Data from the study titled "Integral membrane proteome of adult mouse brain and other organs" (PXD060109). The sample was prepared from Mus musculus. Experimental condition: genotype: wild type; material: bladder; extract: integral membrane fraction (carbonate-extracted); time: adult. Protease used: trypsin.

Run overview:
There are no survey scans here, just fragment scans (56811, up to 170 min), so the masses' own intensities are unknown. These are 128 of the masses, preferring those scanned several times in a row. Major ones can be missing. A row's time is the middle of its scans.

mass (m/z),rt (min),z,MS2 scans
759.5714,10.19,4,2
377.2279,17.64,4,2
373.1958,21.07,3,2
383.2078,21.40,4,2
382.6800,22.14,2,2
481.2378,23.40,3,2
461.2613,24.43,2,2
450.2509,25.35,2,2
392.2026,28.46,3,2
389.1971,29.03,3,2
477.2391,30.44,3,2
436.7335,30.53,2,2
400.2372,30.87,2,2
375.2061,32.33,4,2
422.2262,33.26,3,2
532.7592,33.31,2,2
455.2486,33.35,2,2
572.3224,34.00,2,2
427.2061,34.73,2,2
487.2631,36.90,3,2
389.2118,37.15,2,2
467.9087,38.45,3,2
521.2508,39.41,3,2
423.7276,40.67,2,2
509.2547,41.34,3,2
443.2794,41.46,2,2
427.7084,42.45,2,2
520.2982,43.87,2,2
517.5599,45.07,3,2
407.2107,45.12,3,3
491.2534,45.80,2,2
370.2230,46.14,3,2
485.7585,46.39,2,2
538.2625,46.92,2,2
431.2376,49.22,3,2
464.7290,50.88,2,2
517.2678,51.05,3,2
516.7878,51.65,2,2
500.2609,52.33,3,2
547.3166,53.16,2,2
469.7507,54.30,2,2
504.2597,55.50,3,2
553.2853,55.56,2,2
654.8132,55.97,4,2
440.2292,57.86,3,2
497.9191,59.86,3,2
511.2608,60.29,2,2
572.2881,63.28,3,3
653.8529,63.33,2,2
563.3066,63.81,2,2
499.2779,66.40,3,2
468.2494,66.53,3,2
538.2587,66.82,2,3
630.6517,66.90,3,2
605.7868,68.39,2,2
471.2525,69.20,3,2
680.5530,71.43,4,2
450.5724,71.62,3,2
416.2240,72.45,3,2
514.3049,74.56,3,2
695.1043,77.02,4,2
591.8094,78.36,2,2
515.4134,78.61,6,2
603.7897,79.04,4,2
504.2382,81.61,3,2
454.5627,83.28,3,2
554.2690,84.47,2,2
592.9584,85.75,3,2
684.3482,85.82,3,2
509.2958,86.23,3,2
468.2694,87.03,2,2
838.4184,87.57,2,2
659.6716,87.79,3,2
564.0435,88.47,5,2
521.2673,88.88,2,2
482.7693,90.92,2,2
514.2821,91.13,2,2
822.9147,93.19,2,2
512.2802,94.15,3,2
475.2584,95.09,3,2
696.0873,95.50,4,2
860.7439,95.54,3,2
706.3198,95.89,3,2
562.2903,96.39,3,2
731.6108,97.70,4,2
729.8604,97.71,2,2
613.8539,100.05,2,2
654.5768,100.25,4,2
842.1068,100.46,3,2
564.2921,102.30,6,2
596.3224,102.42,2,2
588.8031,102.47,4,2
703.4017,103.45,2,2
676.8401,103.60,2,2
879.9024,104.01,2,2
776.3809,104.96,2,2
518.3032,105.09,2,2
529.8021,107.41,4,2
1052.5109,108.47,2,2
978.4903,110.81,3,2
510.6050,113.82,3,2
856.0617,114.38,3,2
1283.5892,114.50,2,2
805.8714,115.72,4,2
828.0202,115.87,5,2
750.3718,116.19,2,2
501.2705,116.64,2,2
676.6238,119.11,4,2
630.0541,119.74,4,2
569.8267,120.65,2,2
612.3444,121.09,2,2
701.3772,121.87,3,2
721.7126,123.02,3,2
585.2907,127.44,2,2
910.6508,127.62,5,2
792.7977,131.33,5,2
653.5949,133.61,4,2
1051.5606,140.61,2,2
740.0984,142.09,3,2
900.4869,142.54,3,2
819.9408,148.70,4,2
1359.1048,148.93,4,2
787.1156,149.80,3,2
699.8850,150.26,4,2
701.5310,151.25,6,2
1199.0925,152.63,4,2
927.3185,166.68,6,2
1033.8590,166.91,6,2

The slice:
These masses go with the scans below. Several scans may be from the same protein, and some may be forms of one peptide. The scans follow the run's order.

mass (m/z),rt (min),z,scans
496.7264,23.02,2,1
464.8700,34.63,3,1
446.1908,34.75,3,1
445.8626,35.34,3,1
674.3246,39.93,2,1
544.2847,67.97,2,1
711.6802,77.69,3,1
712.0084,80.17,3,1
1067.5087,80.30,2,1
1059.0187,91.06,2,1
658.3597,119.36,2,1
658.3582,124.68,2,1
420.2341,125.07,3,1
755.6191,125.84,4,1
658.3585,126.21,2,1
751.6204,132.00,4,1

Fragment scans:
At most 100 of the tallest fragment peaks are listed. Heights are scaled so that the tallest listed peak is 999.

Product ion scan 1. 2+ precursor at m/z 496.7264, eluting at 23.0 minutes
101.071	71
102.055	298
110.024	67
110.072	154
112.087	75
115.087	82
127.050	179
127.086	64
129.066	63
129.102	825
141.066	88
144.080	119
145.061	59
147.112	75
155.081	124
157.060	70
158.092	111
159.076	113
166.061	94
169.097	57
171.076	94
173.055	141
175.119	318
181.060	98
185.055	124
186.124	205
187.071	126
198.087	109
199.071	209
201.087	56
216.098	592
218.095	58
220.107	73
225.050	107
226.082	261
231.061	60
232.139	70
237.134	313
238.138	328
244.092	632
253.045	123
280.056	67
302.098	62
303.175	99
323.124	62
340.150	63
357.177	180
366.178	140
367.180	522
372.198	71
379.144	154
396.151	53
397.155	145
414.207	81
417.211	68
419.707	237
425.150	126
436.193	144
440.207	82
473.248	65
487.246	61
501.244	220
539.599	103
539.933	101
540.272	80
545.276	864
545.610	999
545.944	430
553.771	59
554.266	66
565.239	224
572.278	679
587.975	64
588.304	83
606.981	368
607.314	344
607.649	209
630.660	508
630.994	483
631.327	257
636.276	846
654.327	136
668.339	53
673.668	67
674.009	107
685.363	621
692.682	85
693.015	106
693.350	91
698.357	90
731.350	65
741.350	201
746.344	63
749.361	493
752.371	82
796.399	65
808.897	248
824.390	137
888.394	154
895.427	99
Labelled peaks: imm(E) (102.06), imm(R-NH3) (112.09), y1-NH3 (158.09), y1 (175.12), a2 (216.10), b2-H2O (226.08), b2 (244.09), b3-NH3 (340.15), b3 (357.18), y6-H2O^2 (366.18), y3-CH4SO (372.20), y3 (436.19), y4-CH4SO (501.24), y4 (565.24), y5-CH4SO (572.28), y5 (636.28), y6-CH4SO (685.36), y6-H2O (731.35), y6 (749.36)
Best hit: NEIAEM[Oxidation]NR [0.98]

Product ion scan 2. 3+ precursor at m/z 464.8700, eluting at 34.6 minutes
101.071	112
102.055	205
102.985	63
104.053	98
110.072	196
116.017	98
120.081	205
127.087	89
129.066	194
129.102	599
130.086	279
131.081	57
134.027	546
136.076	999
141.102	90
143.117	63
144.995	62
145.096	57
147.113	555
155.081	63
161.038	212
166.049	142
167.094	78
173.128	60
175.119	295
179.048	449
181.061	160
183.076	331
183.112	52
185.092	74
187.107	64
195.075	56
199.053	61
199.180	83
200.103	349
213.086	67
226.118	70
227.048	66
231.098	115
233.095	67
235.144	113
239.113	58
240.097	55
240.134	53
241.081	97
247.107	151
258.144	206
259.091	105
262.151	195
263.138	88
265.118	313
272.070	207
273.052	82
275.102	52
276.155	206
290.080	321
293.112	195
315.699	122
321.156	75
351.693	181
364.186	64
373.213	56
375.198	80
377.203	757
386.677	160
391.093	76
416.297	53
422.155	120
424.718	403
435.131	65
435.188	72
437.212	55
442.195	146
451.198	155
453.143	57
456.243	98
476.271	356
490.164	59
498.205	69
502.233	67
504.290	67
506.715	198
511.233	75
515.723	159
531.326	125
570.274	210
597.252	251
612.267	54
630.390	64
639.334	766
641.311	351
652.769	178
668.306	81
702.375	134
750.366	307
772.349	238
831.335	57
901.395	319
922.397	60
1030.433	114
Labelled peaks: imm(Q) (101.07), imm(E) (102.06), imm(M) (104.05), imm(H) (110.07), imm(Y) (136.08), y1 (175.12), b2-NH3 (183.08), b2 (200.10), y2 (262.15), y5^2 (321.16), y6^2 (386.68), int(YEE) (422.16), y7-H2O^2 (442.20), y7^2 (451.20), y8-H2O^2 (506.72), y8^2 (515.72), y4 (570.27), y9^2 (597.25), y5 (641.31), y10-NH3^2 (652.77), y6 (772.35), y7 (901.40), y8 (1030.43)
Best hit: AQYEEMANH[Carbamidomethyl]SR [0.75]

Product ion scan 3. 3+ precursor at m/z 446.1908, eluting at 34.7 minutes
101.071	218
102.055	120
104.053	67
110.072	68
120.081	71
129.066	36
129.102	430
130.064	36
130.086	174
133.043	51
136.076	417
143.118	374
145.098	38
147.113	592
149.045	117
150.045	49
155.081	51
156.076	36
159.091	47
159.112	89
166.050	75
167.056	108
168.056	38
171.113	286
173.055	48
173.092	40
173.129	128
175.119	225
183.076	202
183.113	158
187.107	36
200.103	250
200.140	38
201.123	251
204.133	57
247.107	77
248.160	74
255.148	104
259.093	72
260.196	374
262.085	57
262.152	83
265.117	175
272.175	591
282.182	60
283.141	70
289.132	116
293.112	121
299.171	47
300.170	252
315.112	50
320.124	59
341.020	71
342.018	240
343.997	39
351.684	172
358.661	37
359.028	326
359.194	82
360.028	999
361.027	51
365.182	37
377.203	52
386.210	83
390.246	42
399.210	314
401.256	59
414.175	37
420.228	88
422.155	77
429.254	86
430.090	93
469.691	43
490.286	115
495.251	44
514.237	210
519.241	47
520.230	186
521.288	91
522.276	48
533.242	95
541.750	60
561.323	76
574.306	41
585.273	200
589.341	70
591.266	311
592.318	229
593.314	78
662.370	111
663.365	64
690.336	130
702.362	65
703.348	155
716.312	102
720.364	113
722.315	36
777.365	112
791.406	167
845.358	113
Labelled peaks: imm(Q) (101.07), imm(E) (102.06), imm(M) (104.05), imm(H) (110.07), imm(Y) (136.08), y1 (175.12), b2-NH3 (183.08), b2 (200.10), y2 (262.15), y6^2 (358.66), y3 (399.21), y7-H2O^2 (414.18), y4 (514.24), y5 (585.27), y6 (716.31), y7 (845.36)
Best hit: AQYEEMAN[Deamidated]HSR [0.99]

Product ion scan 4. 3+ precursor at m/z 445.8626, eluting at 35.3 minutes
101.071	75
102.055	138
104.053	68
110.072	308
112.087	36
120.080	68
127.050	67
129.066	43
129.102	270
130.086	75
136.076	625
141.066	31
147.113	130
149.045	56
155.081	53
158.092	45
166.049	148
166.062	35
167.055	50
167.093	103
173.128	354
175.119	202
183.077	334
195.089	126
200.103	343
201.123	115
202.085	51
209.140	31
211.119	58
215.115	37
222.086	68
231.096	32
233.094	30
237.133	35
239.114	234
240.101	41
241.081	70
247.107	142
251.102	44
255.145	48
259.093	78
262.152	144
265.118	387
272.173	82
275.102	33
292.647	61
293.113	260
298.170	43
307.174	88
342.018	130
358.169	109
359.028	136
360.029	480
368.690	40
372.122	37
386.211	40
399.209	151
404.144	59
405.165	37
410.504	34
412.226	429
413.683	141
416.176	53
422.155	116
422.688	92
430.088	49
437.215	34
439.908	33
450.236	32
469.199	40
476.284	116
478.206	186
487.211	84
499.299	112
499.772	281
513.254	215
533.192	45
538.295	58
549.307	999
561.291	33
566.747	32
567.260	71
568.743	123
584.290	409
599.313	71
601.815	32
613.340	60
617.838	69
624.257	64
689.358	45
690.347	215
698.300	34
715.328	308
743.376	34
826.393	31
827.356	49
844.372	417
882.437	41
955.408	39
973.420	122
Against scan 3, this peptide measures about 0.98 Da lighter. Shared peaks include that scan's b2, y1, y2 and y3. Moved by the same mass, divided by the ion's charge: that scan's y4 to 513.25, y5 to 584.29, y6 to 715.33, y6^2 to 358.17, y7 to 844.37.
Labelled peaks: imm(Q) (101.07), imm(E) (102.06), imm(M) (104.05), imm(H) (110.07), imm(R-NH3) (112.09), imm(Y) (136.08), y1-NH3 (158.09), y1 (175.12), b2-NH3 (183.08), b2 (200.10), y2 (262.15), y5^2 (292.65), y6^2 (358.17), y3 (399.21), int(YEE-H2O) (404.14), y7-H2O^2 (413.68), int(YEE) (422.16), y7^2 (422.69), y8-H2O^2 (478.21), y8^2 (487.21), y4 (513.25), y5-NH3 (567.26), y9^2 (568.74), y5 (584.29), y10-NH3^2 (624.26), y6-NH3 (698.30), y6 (715.33), y7 (844.37), y8-H2O (955.41), y8 (973.42)
Best hit: AQYEEMANHSR [0.99]

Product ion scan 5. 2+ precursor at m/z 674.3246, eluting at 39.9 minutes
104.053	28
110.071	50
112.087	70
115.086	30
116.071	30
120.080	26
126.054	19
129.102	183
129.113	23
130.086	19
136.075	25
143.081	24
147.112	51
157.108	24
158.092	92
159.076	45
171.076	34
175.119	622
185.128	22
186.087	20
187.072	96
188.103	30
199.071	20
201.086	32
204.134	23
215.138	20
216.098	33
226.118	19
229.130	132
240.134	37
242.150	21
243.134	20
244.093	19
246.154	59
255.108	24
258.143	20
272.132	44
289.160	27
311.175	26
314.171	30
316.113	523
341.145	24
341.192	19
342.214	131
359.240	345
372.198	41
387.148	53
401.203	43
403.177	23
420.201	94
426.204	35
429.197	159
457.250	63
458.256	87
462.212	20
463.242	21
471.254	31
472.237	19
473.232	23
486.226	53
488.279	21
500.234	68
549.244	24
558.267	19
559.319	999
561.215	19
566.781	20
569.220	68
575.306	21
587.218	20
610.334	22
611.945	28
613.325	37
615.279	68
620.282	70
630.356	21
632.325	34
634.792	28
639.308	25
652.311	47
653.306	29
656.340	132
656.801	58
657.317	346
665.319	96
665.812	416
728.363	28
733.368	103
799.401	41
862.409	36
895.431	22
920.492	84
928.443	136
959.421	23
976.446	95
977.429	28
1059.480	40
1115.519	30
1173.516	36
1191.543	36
Labelled peaks: imm(M) (104.05), imm(R-NH3) (112.09), imm(R) (129.11), y1-H2O (157.11), y1-NH3 (158.09), y1 (175.12), a2 (188.10), b2-NH3 (199.07), b2 (216.10), y2-NH3 (272.13), y2 (289.16), int(EIA) (314.17), b3 (372.20), y3-NH3 (403.18), y3 (420.20), y4 (549.24), y9-NH3^2 (558.27), y9^2 (566.78), b5 (615.28), y5 (620.28), p-H2O^2 (665.32), p-NH3^2 (665.81), b6 (728.36), y6 (733.37), b7 (799.40), y7 (862.41), b8 (928.44), y8-NH3 (959.42), y8 (976.45), b9 (1059.48), y9-NH3 (1115.52), b10 (1173.52)
Best hit: NTRNEIAEMNR [0.99]

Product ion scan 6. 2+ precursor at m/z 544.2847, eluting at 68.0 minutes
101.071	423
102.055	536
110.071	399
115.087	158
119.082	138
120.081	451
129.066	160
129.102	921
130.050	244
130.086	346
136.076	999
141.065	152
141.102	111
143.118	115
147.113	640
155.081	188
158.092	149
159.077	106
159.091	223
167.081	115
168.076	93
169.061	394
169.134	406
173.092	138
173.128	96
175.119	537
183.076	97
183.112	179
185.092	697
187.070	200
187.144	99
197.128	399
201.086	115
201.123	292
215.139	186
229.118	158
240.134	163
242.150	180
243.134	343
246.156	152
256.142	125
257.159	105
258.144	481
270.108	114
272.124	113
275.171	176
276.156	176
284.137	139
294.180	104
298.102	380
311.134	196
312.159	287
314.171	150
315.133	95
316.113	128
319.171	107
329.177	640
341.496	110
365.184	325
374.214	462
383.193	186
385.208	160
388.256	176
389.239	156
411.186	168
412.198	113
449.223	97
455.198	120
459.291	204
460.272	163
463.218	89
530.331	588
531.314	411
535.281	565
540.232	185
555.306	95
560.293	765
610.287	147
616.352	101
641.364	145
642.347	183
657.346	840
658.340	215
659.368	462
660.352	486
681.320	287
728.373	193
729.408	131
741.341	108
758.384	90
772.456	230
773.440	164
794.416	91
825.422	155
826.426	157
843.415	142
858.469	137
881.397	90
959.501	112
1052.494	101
Labelled peaks: imm(Q) (101.07), a1 (102.06), y1-H2O (129.10), y1-NH3 (130.09), y1 (147.11), a2 (159.08), b2-H2O (169.06), b2 (187.07), y5-NH3^2 (257.16), y2-NH3 (258.14), int(EAA) (272.12), y2 (275.17), b3-H2O (298.10), int(LEA) (314.17), b3 (316.11), int(LEAA) (385.21), y3 (388.26), b4-H2O (411.19), y4 (459.29), y5 (530.33), p-H2O^2 (535.28), b5-H2O (540.23), y6-H2O (641.36), y6-NH3 (642.35), y6 (659.37), y7 (772.46)
Best hit: Q[Deamidated]GELEAALQK [0.85]; alternatively QGELEAALQ[Deamidated]K [0.10]

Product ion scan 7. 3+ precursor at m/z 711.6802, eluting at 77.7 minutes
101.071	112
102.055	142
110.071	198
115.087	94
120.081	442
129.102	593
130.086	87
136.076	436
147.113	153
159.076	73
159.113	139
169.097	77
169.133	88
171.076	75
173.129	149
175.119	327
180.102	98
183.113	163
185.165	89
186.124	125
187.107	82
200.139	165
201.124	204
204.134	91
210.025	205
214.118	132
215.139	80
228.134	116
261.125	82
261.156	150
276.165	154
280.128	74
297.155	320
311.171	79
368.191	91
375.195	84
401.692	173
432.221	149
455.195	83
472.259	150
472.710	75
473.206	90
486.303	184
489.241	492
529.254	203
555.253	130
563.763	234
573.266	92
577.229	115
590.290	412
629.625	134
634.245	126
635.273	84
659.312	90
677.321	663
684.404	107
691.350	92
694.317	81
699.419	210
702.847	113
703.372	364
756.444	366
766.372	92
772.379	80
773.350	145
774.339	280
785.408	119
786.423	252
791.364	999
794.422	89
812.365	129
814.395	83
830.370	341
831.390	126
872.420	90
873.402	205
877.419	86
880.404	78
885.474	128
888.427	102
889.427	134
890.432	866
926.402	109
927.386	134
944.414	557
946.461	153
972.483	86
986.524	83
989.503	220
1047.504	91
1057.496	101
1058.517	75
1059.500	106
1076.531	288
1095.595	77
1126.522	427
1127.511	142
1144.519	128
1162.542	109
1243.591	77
Labelled peaks: y1-H2O (129.10), y1-NH3 (130.09), y1 (147.11), int(TG) (159.08), a2 (173.13), b2-H2O (183.11), y2-H2O (186.12), y2-NH3 (187.11), int(NI-CO) (200.14), b2 (201.12), y2 (204.13), int(VN) (214.12), int(NI) (228.13), y3 (261.16), int(PVN) (311.17), int(GPVN) (368.19), y4 (375.20), y5 (432.22), y6 (489.24), y7-NH3 (573.27), b6 (577.23), y7 (590.29), b7 (634.25), y8-H2O (659.31), y8 (677.32), b9-CH4SO (766.37), y9-H2O (773.35), y9-NH3 (774.34), y9 (791.36), b9-H2O (812.37), b9 (830.37), y10-H2O (872.42), y10-NH3 (873.40), y10 (890.43), b10-H2O (926.40), b10-NH3 (927.39), b10 (944.41), y11-NH3 (972.48), y11 (989.50), b11 (1057.50), y12-H2O (1058.52), y12-NH3 (1059.50), y12 (1076.53), b12-H2O (1126.52), b12-NH3 (1127.51), b12 (1144.52), b13 (1243.59)
Best hit: LSGDGM[Oxidation]GPVNISVVNSTGGNGGK [0.99]

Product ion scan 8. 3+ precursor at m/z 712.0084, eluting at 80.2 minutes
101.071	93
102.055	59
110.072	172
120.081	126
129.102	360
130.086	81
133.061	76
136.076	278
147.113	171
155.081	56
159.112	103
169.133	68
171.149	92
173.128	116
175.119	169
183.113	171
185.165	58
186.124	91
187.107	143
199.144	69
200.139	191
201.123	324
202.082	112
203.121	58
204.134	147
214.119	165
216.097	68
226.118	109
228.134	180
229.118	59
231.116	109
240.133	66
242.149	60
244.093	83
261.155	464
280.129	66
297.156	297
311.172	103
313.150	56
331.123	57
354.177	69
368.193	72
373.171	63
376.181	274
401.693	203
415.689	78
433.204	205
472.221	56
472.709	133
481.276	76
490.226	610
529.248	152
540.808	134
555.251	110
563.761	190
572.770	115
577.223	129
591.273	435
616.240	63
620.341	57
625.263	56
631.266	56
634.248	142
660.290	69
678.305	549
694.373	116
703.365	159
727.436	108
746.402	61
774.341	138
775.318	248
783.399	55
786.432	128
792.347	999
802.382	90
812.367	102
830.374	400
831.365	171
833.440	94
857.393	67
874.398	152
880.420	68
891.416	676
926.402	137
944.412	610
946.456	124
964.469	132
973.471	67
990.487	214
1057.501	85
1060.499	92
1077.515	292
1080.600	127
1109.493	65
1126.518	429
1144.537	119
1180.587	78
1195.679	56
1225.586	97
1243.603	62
Compared with scan 7, the neutral mass is about 0.98 Da heavier. Shared peaks include that scan's b9, b10, b11, b12, b13, y1, y2 and y3. Moved by the same mass: scan 7's y4 to 376.18, y5 to 433.20, y6 to 490.23, y7 to 591.27, y8 to 678.31.
Labelled peaks: y1-H2O (129.10), y1-NH3 (130.09), y1 (147.11), int(GP) (155.08), int(VV-CO) (171.15), a2 (173.13), b2-H2O (183.11), y2-H2O (186.12), y2-NH3 (187.11), int(VV) (199.14), int(NI-CO) (200.14), b2 (201.12), int(NS) (202.08), y2 (204.13), int(VN) (214.12), int(TGG) (216.10), int(NI) (228.13), b3-H2O (240.13), y3 (261.16), int(PVN) (311.17), int(TGGN[Deamidated]) (331.12), int(GPVN) (368.19), b4 (373.17), y4 (376.18), y5 (433.20), y6 (490.23), b6 (577.22), y7 (591.27), b7-H2O (616.24), b7 (634.25), y8-H2O (660.29), y8 (678.31), y9-H2O (774.34), y9-NH3 (775.32), y9 (792.35), b9-H2O (812.37), b9 (830.37), b10-CH4SO (880.42), y10 (891.42), b10-H2O (926.40), b10 (944.41), y11 (990.49), b11 (1057.50), y12-NH3 (1060.50), y12 (1077.52), b12-H2O (1126.52), b12 (1144.54), b13-H2O (1225.59), b13 (1243.60)
Best hit: LSGDGM[Oxidation]GPVNISVVNSTGGN[Deamidated]GGK [0.99]

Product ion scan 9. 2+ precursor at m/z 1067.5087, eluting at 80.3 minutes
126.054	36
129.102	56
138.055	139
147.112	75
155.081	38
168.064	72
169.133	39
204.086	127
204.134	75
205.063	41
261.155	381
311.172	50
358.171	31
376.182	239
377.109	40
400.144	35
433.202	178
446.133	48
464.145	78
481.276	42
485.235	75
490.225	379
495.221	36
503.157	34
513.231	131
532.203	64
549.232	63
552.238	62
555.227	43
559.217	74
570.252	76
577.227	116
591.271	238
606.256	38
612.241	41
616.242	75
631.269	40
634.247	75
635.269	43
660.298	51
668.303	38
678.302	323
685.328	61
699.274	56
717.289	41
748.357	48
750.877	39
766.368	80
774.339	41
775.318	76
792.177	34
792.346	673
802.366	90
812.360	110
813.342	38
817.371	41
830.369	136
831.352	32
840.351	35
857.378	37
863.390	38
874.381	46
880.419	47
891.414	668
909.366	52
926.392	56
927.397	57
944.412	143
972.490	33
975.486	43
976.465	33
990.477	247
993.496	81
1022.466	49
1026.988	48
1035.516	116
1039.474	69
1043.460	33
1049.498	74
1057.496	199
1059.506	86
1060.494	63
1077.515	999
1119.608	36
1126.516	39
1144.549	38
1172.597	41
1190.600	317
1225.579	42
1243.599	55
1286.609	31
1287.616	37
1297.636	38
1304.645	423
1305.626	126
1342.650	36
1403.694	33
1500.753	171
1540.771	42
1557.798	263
The same neutral mass as scan 8, in a different charge state and at about the same time. Shared peaks include scan 8's y5, y6, y7, y8, y9, y10, y11 and y12.
Labelled peaks: y1-H2O (129.10), y1 (147.11), int(GP) (155.08), y2 (204.13), int(GM[Oxidation]) (205.06), y3 (261.16), int(PVN) (311.17), y4-H2O (358.17), y4 (376.18), int(GDGM[Oxidation]) (377.11), y5 (433.20), y6 (490.23), b6-CH4SO (513.23), a6 (549.23), b6-H2O (559.22), b7-CH4SO (570.25), b6 (577.23), y7 (591.27), a7 (606.26), b7-H2O (616.24), b7 (634.25), y8-H2O (660.30), y8 (678.30), y16^2 (750.88), b9-CH4SO (766.37), y9-H2O (774.34), y9-NH3 (775.32), y9 (792.35), b9-H2O (812.36), b9 (830.37), y10-NH3 (874.38), b10-CH4SO (880.42), y10 (891.41), b10-H2O (926.39), b10-H2O isotope (927.40), b10 (944.41), y11 (990.48), b11-CH4SO (993.50), b11-H2O (1039.47), b11 (1057.50), y12-H2O (1059.51), y12-NH3 (1060.49), y12 (1077.52), b12-H2O (1126.52), y13-H2O (1172.60), y13 (1190.60), b13-H2O (1225.58), b13 (1243.60), y14-NH3 (1287.62), y14 (1304.65), b14 (1342.65), y15 (1403.69), y16 (1500.75), y17-NH3 (1540.77), y17 (1557.80)
Best hit: LSGDGM[Oxidation]GPVNISVVNSTGGN[Deamidated]GGK [0.99]

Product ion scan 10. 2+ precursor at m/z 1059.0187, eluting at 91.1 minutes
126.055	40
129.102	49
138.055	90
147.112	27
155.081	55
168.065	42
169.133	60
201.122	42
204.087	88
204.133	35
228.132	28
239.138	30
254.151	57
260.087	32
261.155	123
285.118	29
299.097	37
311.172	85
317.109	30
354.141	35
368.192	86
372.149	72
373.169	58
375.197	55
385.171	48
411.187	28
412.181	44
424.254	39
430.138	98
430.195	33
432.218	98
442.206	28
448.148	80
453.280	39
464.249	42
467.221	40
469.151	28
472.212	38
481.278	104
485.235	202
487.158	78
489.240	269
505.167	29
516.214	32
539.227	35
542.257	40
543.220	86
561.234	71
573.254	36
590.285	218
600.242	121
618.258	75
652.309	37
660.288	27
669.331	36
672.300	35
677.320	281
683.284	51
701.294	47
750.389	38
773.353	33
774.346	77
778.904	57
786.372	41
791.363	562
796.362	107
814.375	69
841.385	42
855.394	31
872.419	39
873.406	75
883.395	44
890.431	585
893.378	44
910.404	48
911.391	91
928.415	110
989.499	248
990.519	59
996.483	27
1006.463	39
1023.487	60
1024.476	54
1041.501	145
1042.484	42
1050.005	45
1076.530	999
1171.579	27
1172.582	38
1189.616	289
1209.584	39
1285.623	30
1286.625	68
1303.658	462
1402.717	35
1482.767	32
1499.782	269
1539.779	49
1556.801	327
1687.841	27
Against scan 7, the neutral mass is about 16.00 Da lighter. Recurring here: scan 7's y5, y6, y7, y8, y9, y10, y11 and y12. Shifted by that mass: that scan's b6 to 561.23, b7 to 618.26, b9 to 814.38, b10 to 928.42, b11 to 1041.50.
Labelled peaks: y1-H2O (129.10), y1 (147.11), int(GP) (155.08), b2 (201.12), y2 (204.13), int(NI) (228.13), int(GPV) (254.15), int(SGD) (260.09), y3 (261.16), int(PVN) (311.17), int(SGDG) (317.11), int(GPVN) (368.19), b4 (373.17), y4 (375.20), b5-H2O (412.18), int(PVNI) (424.25), b5 (430.20), y5 (432.22), y6-NH3 (472.21), y6 (489.24), b6-H2O (543.22), b6 (561.23), y7 (590.29), b7-H2O (600.24), b7 (618.26), y8-NH3 (660.29), y8 (677.32), y16^2 (750.39), y9-H2O (773.35), y17^2 (778.90), y9 (791.36), b9-H2O (796.36), b9 (814.38), y10-H2O (872.42), y10-NH3 (873.41), y10 (890.43), b10-H2O (910.40), b10-NH3 (911.39), b10 (928.42), y11 (989.50), b11-H2O (1023.49), b11-NH3 (1024.48), b11 (1041.50), p-H2O^2 (1050.01), y12 (1076.53), y13-NH3 (1172.58), y13 (1189.62), b13-H2O (1209.58), y14-NH3 (1286.63), y14 (1303.66), y15 (1402.72), y16 (1499.78), y17-NH3 (1539.78), y17 (1556.80), y18 (1687.84)
Best hit: LSGDGMGPVNISVVNSTGGNGGK [0.99]

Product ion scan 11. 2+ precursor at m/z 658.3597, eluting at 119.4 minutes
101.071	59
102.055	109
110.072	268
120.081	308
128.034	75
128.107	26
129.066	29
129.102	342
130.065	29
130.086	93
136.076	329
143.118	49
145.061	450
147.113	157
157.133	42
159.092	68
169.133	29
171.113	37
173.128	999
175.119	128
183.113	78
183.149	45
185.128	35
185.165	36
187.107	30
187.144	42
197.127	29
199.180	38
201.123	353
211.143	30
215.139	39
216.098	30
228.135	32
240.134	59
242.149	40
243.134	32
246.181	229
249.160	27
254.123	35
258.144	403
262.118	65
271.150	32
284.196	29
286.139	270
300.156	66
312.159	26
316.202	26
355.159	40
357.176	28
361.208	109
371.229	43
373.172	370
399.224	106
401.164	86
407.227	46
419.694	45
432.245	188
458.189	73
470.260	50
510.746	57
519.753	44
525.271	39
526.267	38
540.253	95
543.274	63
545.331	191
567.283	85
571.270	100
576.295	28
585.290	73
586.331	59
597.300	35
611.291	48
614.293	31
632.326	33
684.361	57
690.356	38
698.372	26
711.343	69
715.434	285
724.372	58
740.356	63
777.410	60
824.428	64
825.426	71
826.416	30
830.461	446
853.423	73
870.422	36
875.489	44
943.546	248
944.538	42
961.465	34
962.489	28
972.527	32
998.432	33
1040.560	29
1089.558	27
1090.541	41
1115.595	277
Labelled peaks: y1-H2O (129.10), y1-NH3 (130.09), int(GI-CO) (143.12), y1 (147.11), int(IA-CO) (157.13), int(GI) (171.11), a2 (173.13), b2-H2O (183.11), int(IA) (185.13), b2 (201.12), y2 (246.18), int(LD[Carbamidomethyl]-CO) (258.14), int(GII) (284.20), int(LD[Carbamidomethyl]) (286.14), int(IAD) (300.16), b3-H2O (355.16), y3 (361.21), b3 (373.17), int(LD[Carbamidomethyl]L) (399.22), int(D[Carbamidomethyl]LD) (401.16), y4 (432.25), int(D[Carbamidomethyl]LDG) (458.19), y5 (545.33), y7 (715.43), y8 (830.46), y9 (943.55), y10 (1115.60)
Best hit: SLD[Carbamidomethyl]LDGIIADVK [0.65]; alternatively [Carbamidomethyl]-SLDLDGIIADVK [0.25]

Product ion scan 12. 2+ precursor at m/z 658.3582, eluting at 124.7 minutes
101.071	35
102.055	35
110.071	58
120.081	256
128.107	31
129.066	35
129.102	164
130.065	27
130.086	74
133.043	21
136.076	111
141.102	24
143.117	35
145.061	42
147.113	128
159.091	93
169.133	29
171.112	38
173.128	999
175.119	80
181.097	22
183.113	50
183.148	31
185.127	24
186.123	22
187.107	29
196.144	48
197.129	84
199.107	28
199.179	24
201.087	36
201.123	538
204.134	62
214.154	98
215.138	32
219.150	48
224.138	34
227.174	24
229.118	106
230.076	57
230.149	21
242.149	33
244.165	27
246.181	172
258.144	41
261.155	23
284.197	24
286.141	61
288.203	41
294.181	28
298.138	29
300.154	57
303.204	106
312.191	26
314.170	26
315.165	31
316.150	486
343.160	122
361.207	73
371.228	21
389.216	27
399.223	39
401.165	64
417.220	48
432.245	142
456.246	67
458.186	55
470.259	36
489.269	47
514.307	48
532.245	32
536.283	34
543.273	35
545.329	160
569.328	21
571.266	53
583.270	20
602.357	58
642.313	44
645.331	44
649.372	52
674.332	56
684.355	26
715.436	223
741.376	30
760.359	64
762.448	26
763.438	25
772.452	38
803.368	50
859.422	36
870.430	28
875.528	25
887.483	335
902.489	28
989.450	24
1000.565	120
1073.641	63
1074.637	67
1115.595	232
Labelled peaks: y1-H2O (129.10), y1-NH3 (130.09), int(GI-CO) (143.12), y1 (147.11), int(GI) (171.11), a2 (173.13), b2-H2O (183.11), int(IA) (185.13), int(II-CO) (199.18), b2 (201.12), int(II) (227.17), int(LD) (229.12), int(D[Carbamidomethyl]G) (230.08), y2 (246.18), int(LD[Carbamidomethyl]-CO) (258.14), int(GII) (284.20), int(LD[Carbamidomethyl]) (286.14), b3-H2O (298.14), int(IAD) (300.15), b3 (316.15), int(LD[Carbamidomethyl]G) (343.16), y3 (361.21), int(IADV) (399.22), int(DLD[Carbamidomethyl]) (401.17), y4 (432.25), int(LD[Carbamidomethyl]GI) (456.25), int(DLD[Carbamidomethyl]G) (458.19), y5 (545.33), b5-H2O (583.27), y7 (715.44), y8 (887.48), y9 (1000.57), y10 (1115.60)
Best hit: SLDLD[Carbamidomethyl]GIIADVK [0.75]

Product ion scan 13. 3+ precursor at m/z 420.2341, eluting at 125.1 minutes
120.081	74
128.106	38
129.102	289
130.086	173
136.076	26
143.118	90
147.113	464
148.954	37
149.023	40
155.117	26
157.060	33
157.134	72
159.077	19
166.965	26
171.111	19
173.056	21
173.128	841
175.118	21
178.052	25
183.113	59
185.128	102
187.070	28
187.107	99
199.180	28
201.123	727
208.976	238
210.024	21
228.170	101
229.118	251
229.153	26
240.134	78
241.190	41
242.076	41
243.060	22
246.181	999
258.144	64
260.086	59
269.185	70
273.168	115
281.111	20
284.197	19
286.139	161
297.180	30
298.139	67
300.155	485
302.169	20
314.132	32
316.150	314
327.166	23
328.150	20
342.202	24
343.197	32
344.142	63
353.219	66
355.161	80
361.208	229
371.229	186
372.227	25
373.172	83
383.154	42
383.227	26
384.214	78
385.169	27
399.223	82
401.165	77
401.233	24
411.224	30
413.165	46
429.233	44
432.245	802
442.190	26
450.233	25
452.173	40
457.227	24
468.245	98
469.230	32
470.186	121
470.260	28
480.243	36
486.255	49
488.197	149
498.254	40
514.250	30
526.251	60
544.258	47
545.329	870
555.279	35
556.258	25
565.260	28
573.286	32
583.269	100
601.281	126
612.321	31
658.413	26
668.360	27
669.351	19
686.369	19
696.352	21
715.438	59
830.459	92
Labelled peaks: y1-H2O (129.10), y1-NH3 (130.09), int(GI-CO) (143.12), y1 (147.11), int(IA-CO) (157.13), int(AD-CO) (159.08), int(GI) (171.11), int(DG) (173.06), a2 (173.13), b2-H2O (183.11), int(IA) (185.13), int(AD) (187.07), b2 (201.12), y2-H2O (228.17), int(LD) (229.12), y2-NH3 (229.15), y2 (246.18), y5^2 (273.17), int(GII) (284.20), int(LDG) (286.14), b3-H2O (298.14), int(IAD) (300.16), b3 (316.15), int(LDL) (342.20), y3-H2O (343.20), int(DLD) (344.14), y3 (361.21), int(LDGI) (399.22), int(DLDG) (401.17), b4-H2O (411.22), b4 (429.23), y4 (432.25), int(LDLD) (457.23), b5-H2O (526.25), b5 (544.26), y5 (545.33), a6 (573.29), b6-H2O (583.27), b6 (601.28), y6 (658.41), b7-H2O (696.35), y7 (715.44), y8 (830.46)
Best hit: SLDLDGIIADVK [0.99]

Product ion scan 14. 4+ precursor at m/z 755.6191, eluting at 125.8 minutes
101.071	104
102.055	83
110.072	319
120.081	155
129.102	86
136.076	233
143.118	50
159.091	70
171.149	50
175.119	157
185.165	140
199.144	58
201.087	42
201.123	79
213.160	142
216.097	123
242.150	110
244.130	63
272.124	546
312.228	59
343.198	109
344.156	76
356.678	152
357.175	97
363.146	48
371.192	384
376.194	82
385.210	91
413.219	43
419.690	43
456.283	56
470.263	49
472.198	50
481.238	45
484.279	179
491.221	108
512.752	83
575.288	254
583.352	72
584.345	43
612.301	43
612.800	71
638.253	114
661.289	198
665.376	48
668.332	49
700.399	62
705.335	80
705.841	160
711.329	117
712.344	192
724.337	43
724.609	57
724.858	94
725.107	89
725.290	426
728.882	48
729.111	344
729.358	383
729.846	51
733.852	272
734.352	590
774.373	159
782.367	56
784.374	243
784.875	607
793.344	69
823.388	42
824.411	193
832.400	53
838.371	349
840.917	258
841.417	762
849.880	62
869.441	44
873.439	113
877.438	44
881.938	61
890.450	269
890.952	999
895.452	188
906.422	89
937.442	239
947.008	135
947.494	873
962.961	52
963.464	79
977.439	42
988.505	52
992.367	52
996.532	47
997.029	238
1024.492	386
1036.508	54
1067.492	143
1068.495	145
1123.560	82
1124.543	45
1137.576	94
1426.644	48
Labelled peaks: imm(Q) (101.07), imm(E) (102.06), imm(H) (110.07), y1 (175.12), int(VVL) (312.23), int(QSQ) (344.16), y6^2 (363.15), y3 (376.19), y7^2 (419.69), b4 (481.24), y4 (491.22), b9^2 (512.75), y11^2 (612.80), y5 (638.25), y6-CH4SO (661.29), b12-NH3^2 (668.33), b6 (711.33), y6 (725.29), y7-CH4SO (774.37), b7 (824.41), y7 (838.37), b15^2 (840.92), y8-CH4SO (873.44), b8-H2O (877.44), b8 (895.45), y8 (937.44), b9 (1024.49), y9 (1036.51), b10 (1137.58), y13 (1426.64)
Best hit: TLHETELAELQSQISDTSVVLSM[Oxidation]DNSR [0.99]
Probable co-eluting peptide: GDVVIVLTGWRPGSGFTNTMR (3+, m/z 755.06): b3 (272.12), b4 (371.19), b5 (484.28), y10 (1067.49)

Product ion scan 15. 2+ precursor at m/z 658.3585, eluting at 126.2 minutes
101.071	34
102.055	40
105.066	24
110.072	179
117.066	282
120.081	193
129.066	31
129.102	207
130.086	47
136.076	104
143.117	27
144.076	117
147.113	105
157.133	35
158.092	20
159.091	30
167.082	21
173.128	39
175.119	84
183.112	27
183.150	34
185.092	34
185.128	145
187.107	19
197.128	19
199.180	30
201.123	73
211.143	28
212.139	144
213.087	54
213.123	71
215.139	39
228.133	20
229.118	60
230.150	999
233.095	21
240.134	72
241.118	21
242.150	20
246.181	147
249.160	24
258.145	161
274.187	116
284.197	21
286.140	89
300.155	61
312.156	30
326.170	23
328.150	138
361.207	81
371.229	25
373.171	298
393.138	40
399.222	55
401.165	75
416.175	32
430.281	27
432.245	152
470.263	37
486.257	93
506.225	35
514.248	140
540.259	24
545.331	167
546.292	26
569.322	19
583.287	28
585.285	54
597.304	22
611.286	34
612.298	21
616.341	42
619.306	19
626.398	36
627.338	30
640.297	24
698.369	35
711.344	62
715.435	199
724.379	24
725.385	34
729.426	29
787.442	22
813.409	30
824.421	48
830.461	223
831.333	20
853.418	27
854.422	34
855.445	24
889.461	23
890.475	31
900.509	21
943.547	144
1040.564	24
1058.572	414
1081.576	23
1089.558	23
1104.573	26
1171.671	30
Relative to scan 13, the neutral mass is about 57.02 Da heavier. Recurring here: that scan's y1, y2, y3, y4, y5, y7 and y8. Shifted by that mass: scan 13's b2 to 258.15, b3 to 373.17, b4 to 486.26.
Labelled peaks: a1 (117.07), y1-H2O (129.10), y1-NH3 (130.09), y1 (147.11), int(IA-CO) (157.13), int(IA) (185.13), int(LD-CO) (201.12), int(LD) (229.12), a2 (230.15), b2-H2O (240.13), y2 (246.18), b2 (258.15), int(GII) (284.20), int(LDG) (286.14), int(IAD) (300.16), y3 (361.21), b3 (373.17), int(LDGI) (399.22), int(DLDG) (401.17), y4 (432.25), b4 (486.26), y5 (545.33), b6-H2O (640.30), y7 (715.44), y8 (830.46), y9 (943.55), y10-H2O (1040.56), y10 (1058.57)
Best hit: [Carbamidomethyl]-SLDLDGIIADVK [0.60]

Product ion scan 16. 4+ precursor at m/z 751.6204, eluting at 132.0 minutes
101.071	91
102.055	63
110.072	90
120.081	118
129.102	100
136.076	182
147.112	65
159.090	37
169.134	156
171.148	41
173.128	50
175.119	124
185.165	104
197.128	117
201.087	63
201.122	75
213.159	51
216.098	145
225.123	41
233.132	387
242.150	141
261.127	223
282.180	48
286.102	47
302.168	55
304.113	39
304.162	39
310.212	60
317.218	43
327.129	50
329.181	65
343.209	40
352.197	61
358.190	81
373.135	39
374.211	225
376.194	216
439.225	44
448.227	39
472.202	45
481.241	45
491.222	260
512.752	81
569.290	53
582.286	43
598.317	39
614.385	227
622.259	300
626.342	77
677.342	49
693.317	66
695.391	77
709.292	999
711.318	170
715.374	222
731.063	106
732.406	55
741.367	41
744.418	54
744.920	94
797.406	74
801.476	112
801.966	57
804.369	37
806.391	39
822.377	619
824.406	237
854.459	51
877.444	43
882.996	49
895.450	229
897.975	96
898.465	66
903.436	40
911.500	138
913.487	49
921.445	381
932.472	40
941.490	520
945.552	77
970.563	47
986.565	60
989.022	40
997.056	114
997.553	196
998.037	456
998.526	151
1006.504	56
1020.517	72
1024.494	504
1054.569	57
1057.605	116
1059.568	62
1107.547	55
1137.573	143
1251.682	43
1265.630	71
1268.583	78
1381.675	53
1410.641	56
Against scan 14, the neutral mass is about 15.99 Da lighter. The peaks in common include that scan's b7, b8, b9, b9^2, b10, y1, y3 and y4. Shifted by that mass: that scan's y5 to 622.26, y6 to 709.29, y7 to 822.38, y8 to 921.45, y9 to 1020.52.
Labelled peaks: imm(Q) (101.07), imm(E) (102.06), imm(H) (110.07), int(IS-CO) (173.13), y1 (175.12), int(VL-CO) (185.17), b2-H2O (197.13), int(AE) (201.09), int(IS) (201.12), int(VL) (213.16), int(QS) (216.10), int(LQ) (242.15), int(SDT-H2O) (286.10), int(SDT) (304.11), int(LQS) (329.18), b3 (352.20), y3-H2O (358.19), y3 (376.19), b8-H2O^2 (439.23), b8^2 (448.23), b4 (481.24), y4 (491.22), b9^2 (512.75), b10^2 (569.29), b5 (582.29), y5 (622.26), b6-H2O (693.32), y6 (709.29), b6 (711.32), b14^2 (797.41), y7-H2O (804.37), b7-H2O (806.39), y7 (822.38), b7 (824.41), b8-H2O (877.44), b8 (895.45), y8-H2O (903.44), y8 (921.45), y9 (1020.52), b9 (1024.49), y10 (1107.55), b10 (1137.57), b11 (1265.63), y13 (1410.64)
Best hit: TLHETELAELQSQISDTSVVLSMDNSR [0.99]

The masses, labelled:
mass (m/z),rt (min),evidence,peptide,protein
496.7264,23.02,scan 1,NEIAEM[Oxidation]NR,Krt7 (or a close relative)
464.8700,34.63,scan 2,AQYEEMANH[Carbamidomethyl]SR (uncertain),"Krt7 (or a close relative), if the peptide is right"
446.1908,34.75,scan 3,AQYEEMAN[Deamidated]HSR,Krt7 (or a close relative)
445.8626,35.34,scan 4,AQYEEMANHSR,Krt7 (or a close relative)
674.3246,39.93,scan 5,NTRNEIAEMNR,Krt7 (or a close relative)
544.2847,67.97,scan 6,Q[Deamidated]GELEAALQK (site uncertain),Krt7 (or a close relative)
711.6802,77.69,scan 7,LSGDGM[Oxidation]GPVNISVVNSTGGNGGK,Krt7 (or a close relative)
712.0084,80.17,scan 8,LSGDGM[Oxidation]GPVNISVVNSTGGN[Deamidated]GGK,Krt7 (or a close relative)
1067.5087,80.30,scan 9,LSGDGM[Oxidation]GPVNISVVNSTGGN[Deamidated]GGK,Krt7 (or a close relative)
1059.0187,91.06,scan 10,LSGDGMGPVNISVVNSTGGNGGK,Krt7 (or a close relative)
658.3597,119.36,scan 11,SLD[Carbamidomethyl]LDGIIADVK (site uncertain),Krt7 (or a close relative)
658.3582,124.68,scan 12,SLDLD[Carbamidomethyl]GIIADVK (uncertain),"Krt7 (or a close relative), if the peptide is right"
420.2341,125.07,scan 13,SLDLDGIIADVK,Krt7 (or a close relative)
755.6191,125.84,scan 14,TLHETELAELQSQISDTSVVLSM[Oxidation]DNSR,Krt7 (or a close relative)
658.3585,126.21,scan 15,[Carbamidomethyl]-SLDLDGIIADVK (uncertain),"Krt7 (or a close relative), if the peptide is right"
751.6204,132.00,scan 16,TLHETELAELQSQISDTSVVLSMDNSR,Krt7 (or a close relative)

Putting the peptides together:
- Scans 1, 3, 4, 5, 6, 7, 8, 9, 10, 11, 13, 14 and 16: 7 peptides of Keratin, type II cytoskeletal 7 (Krt7, Q9DCV7). These scans cover residues 221-270, 297-307, 348-357 and 397-419 of its 457 residues. Scans 2, 12 and 15 may belong here too.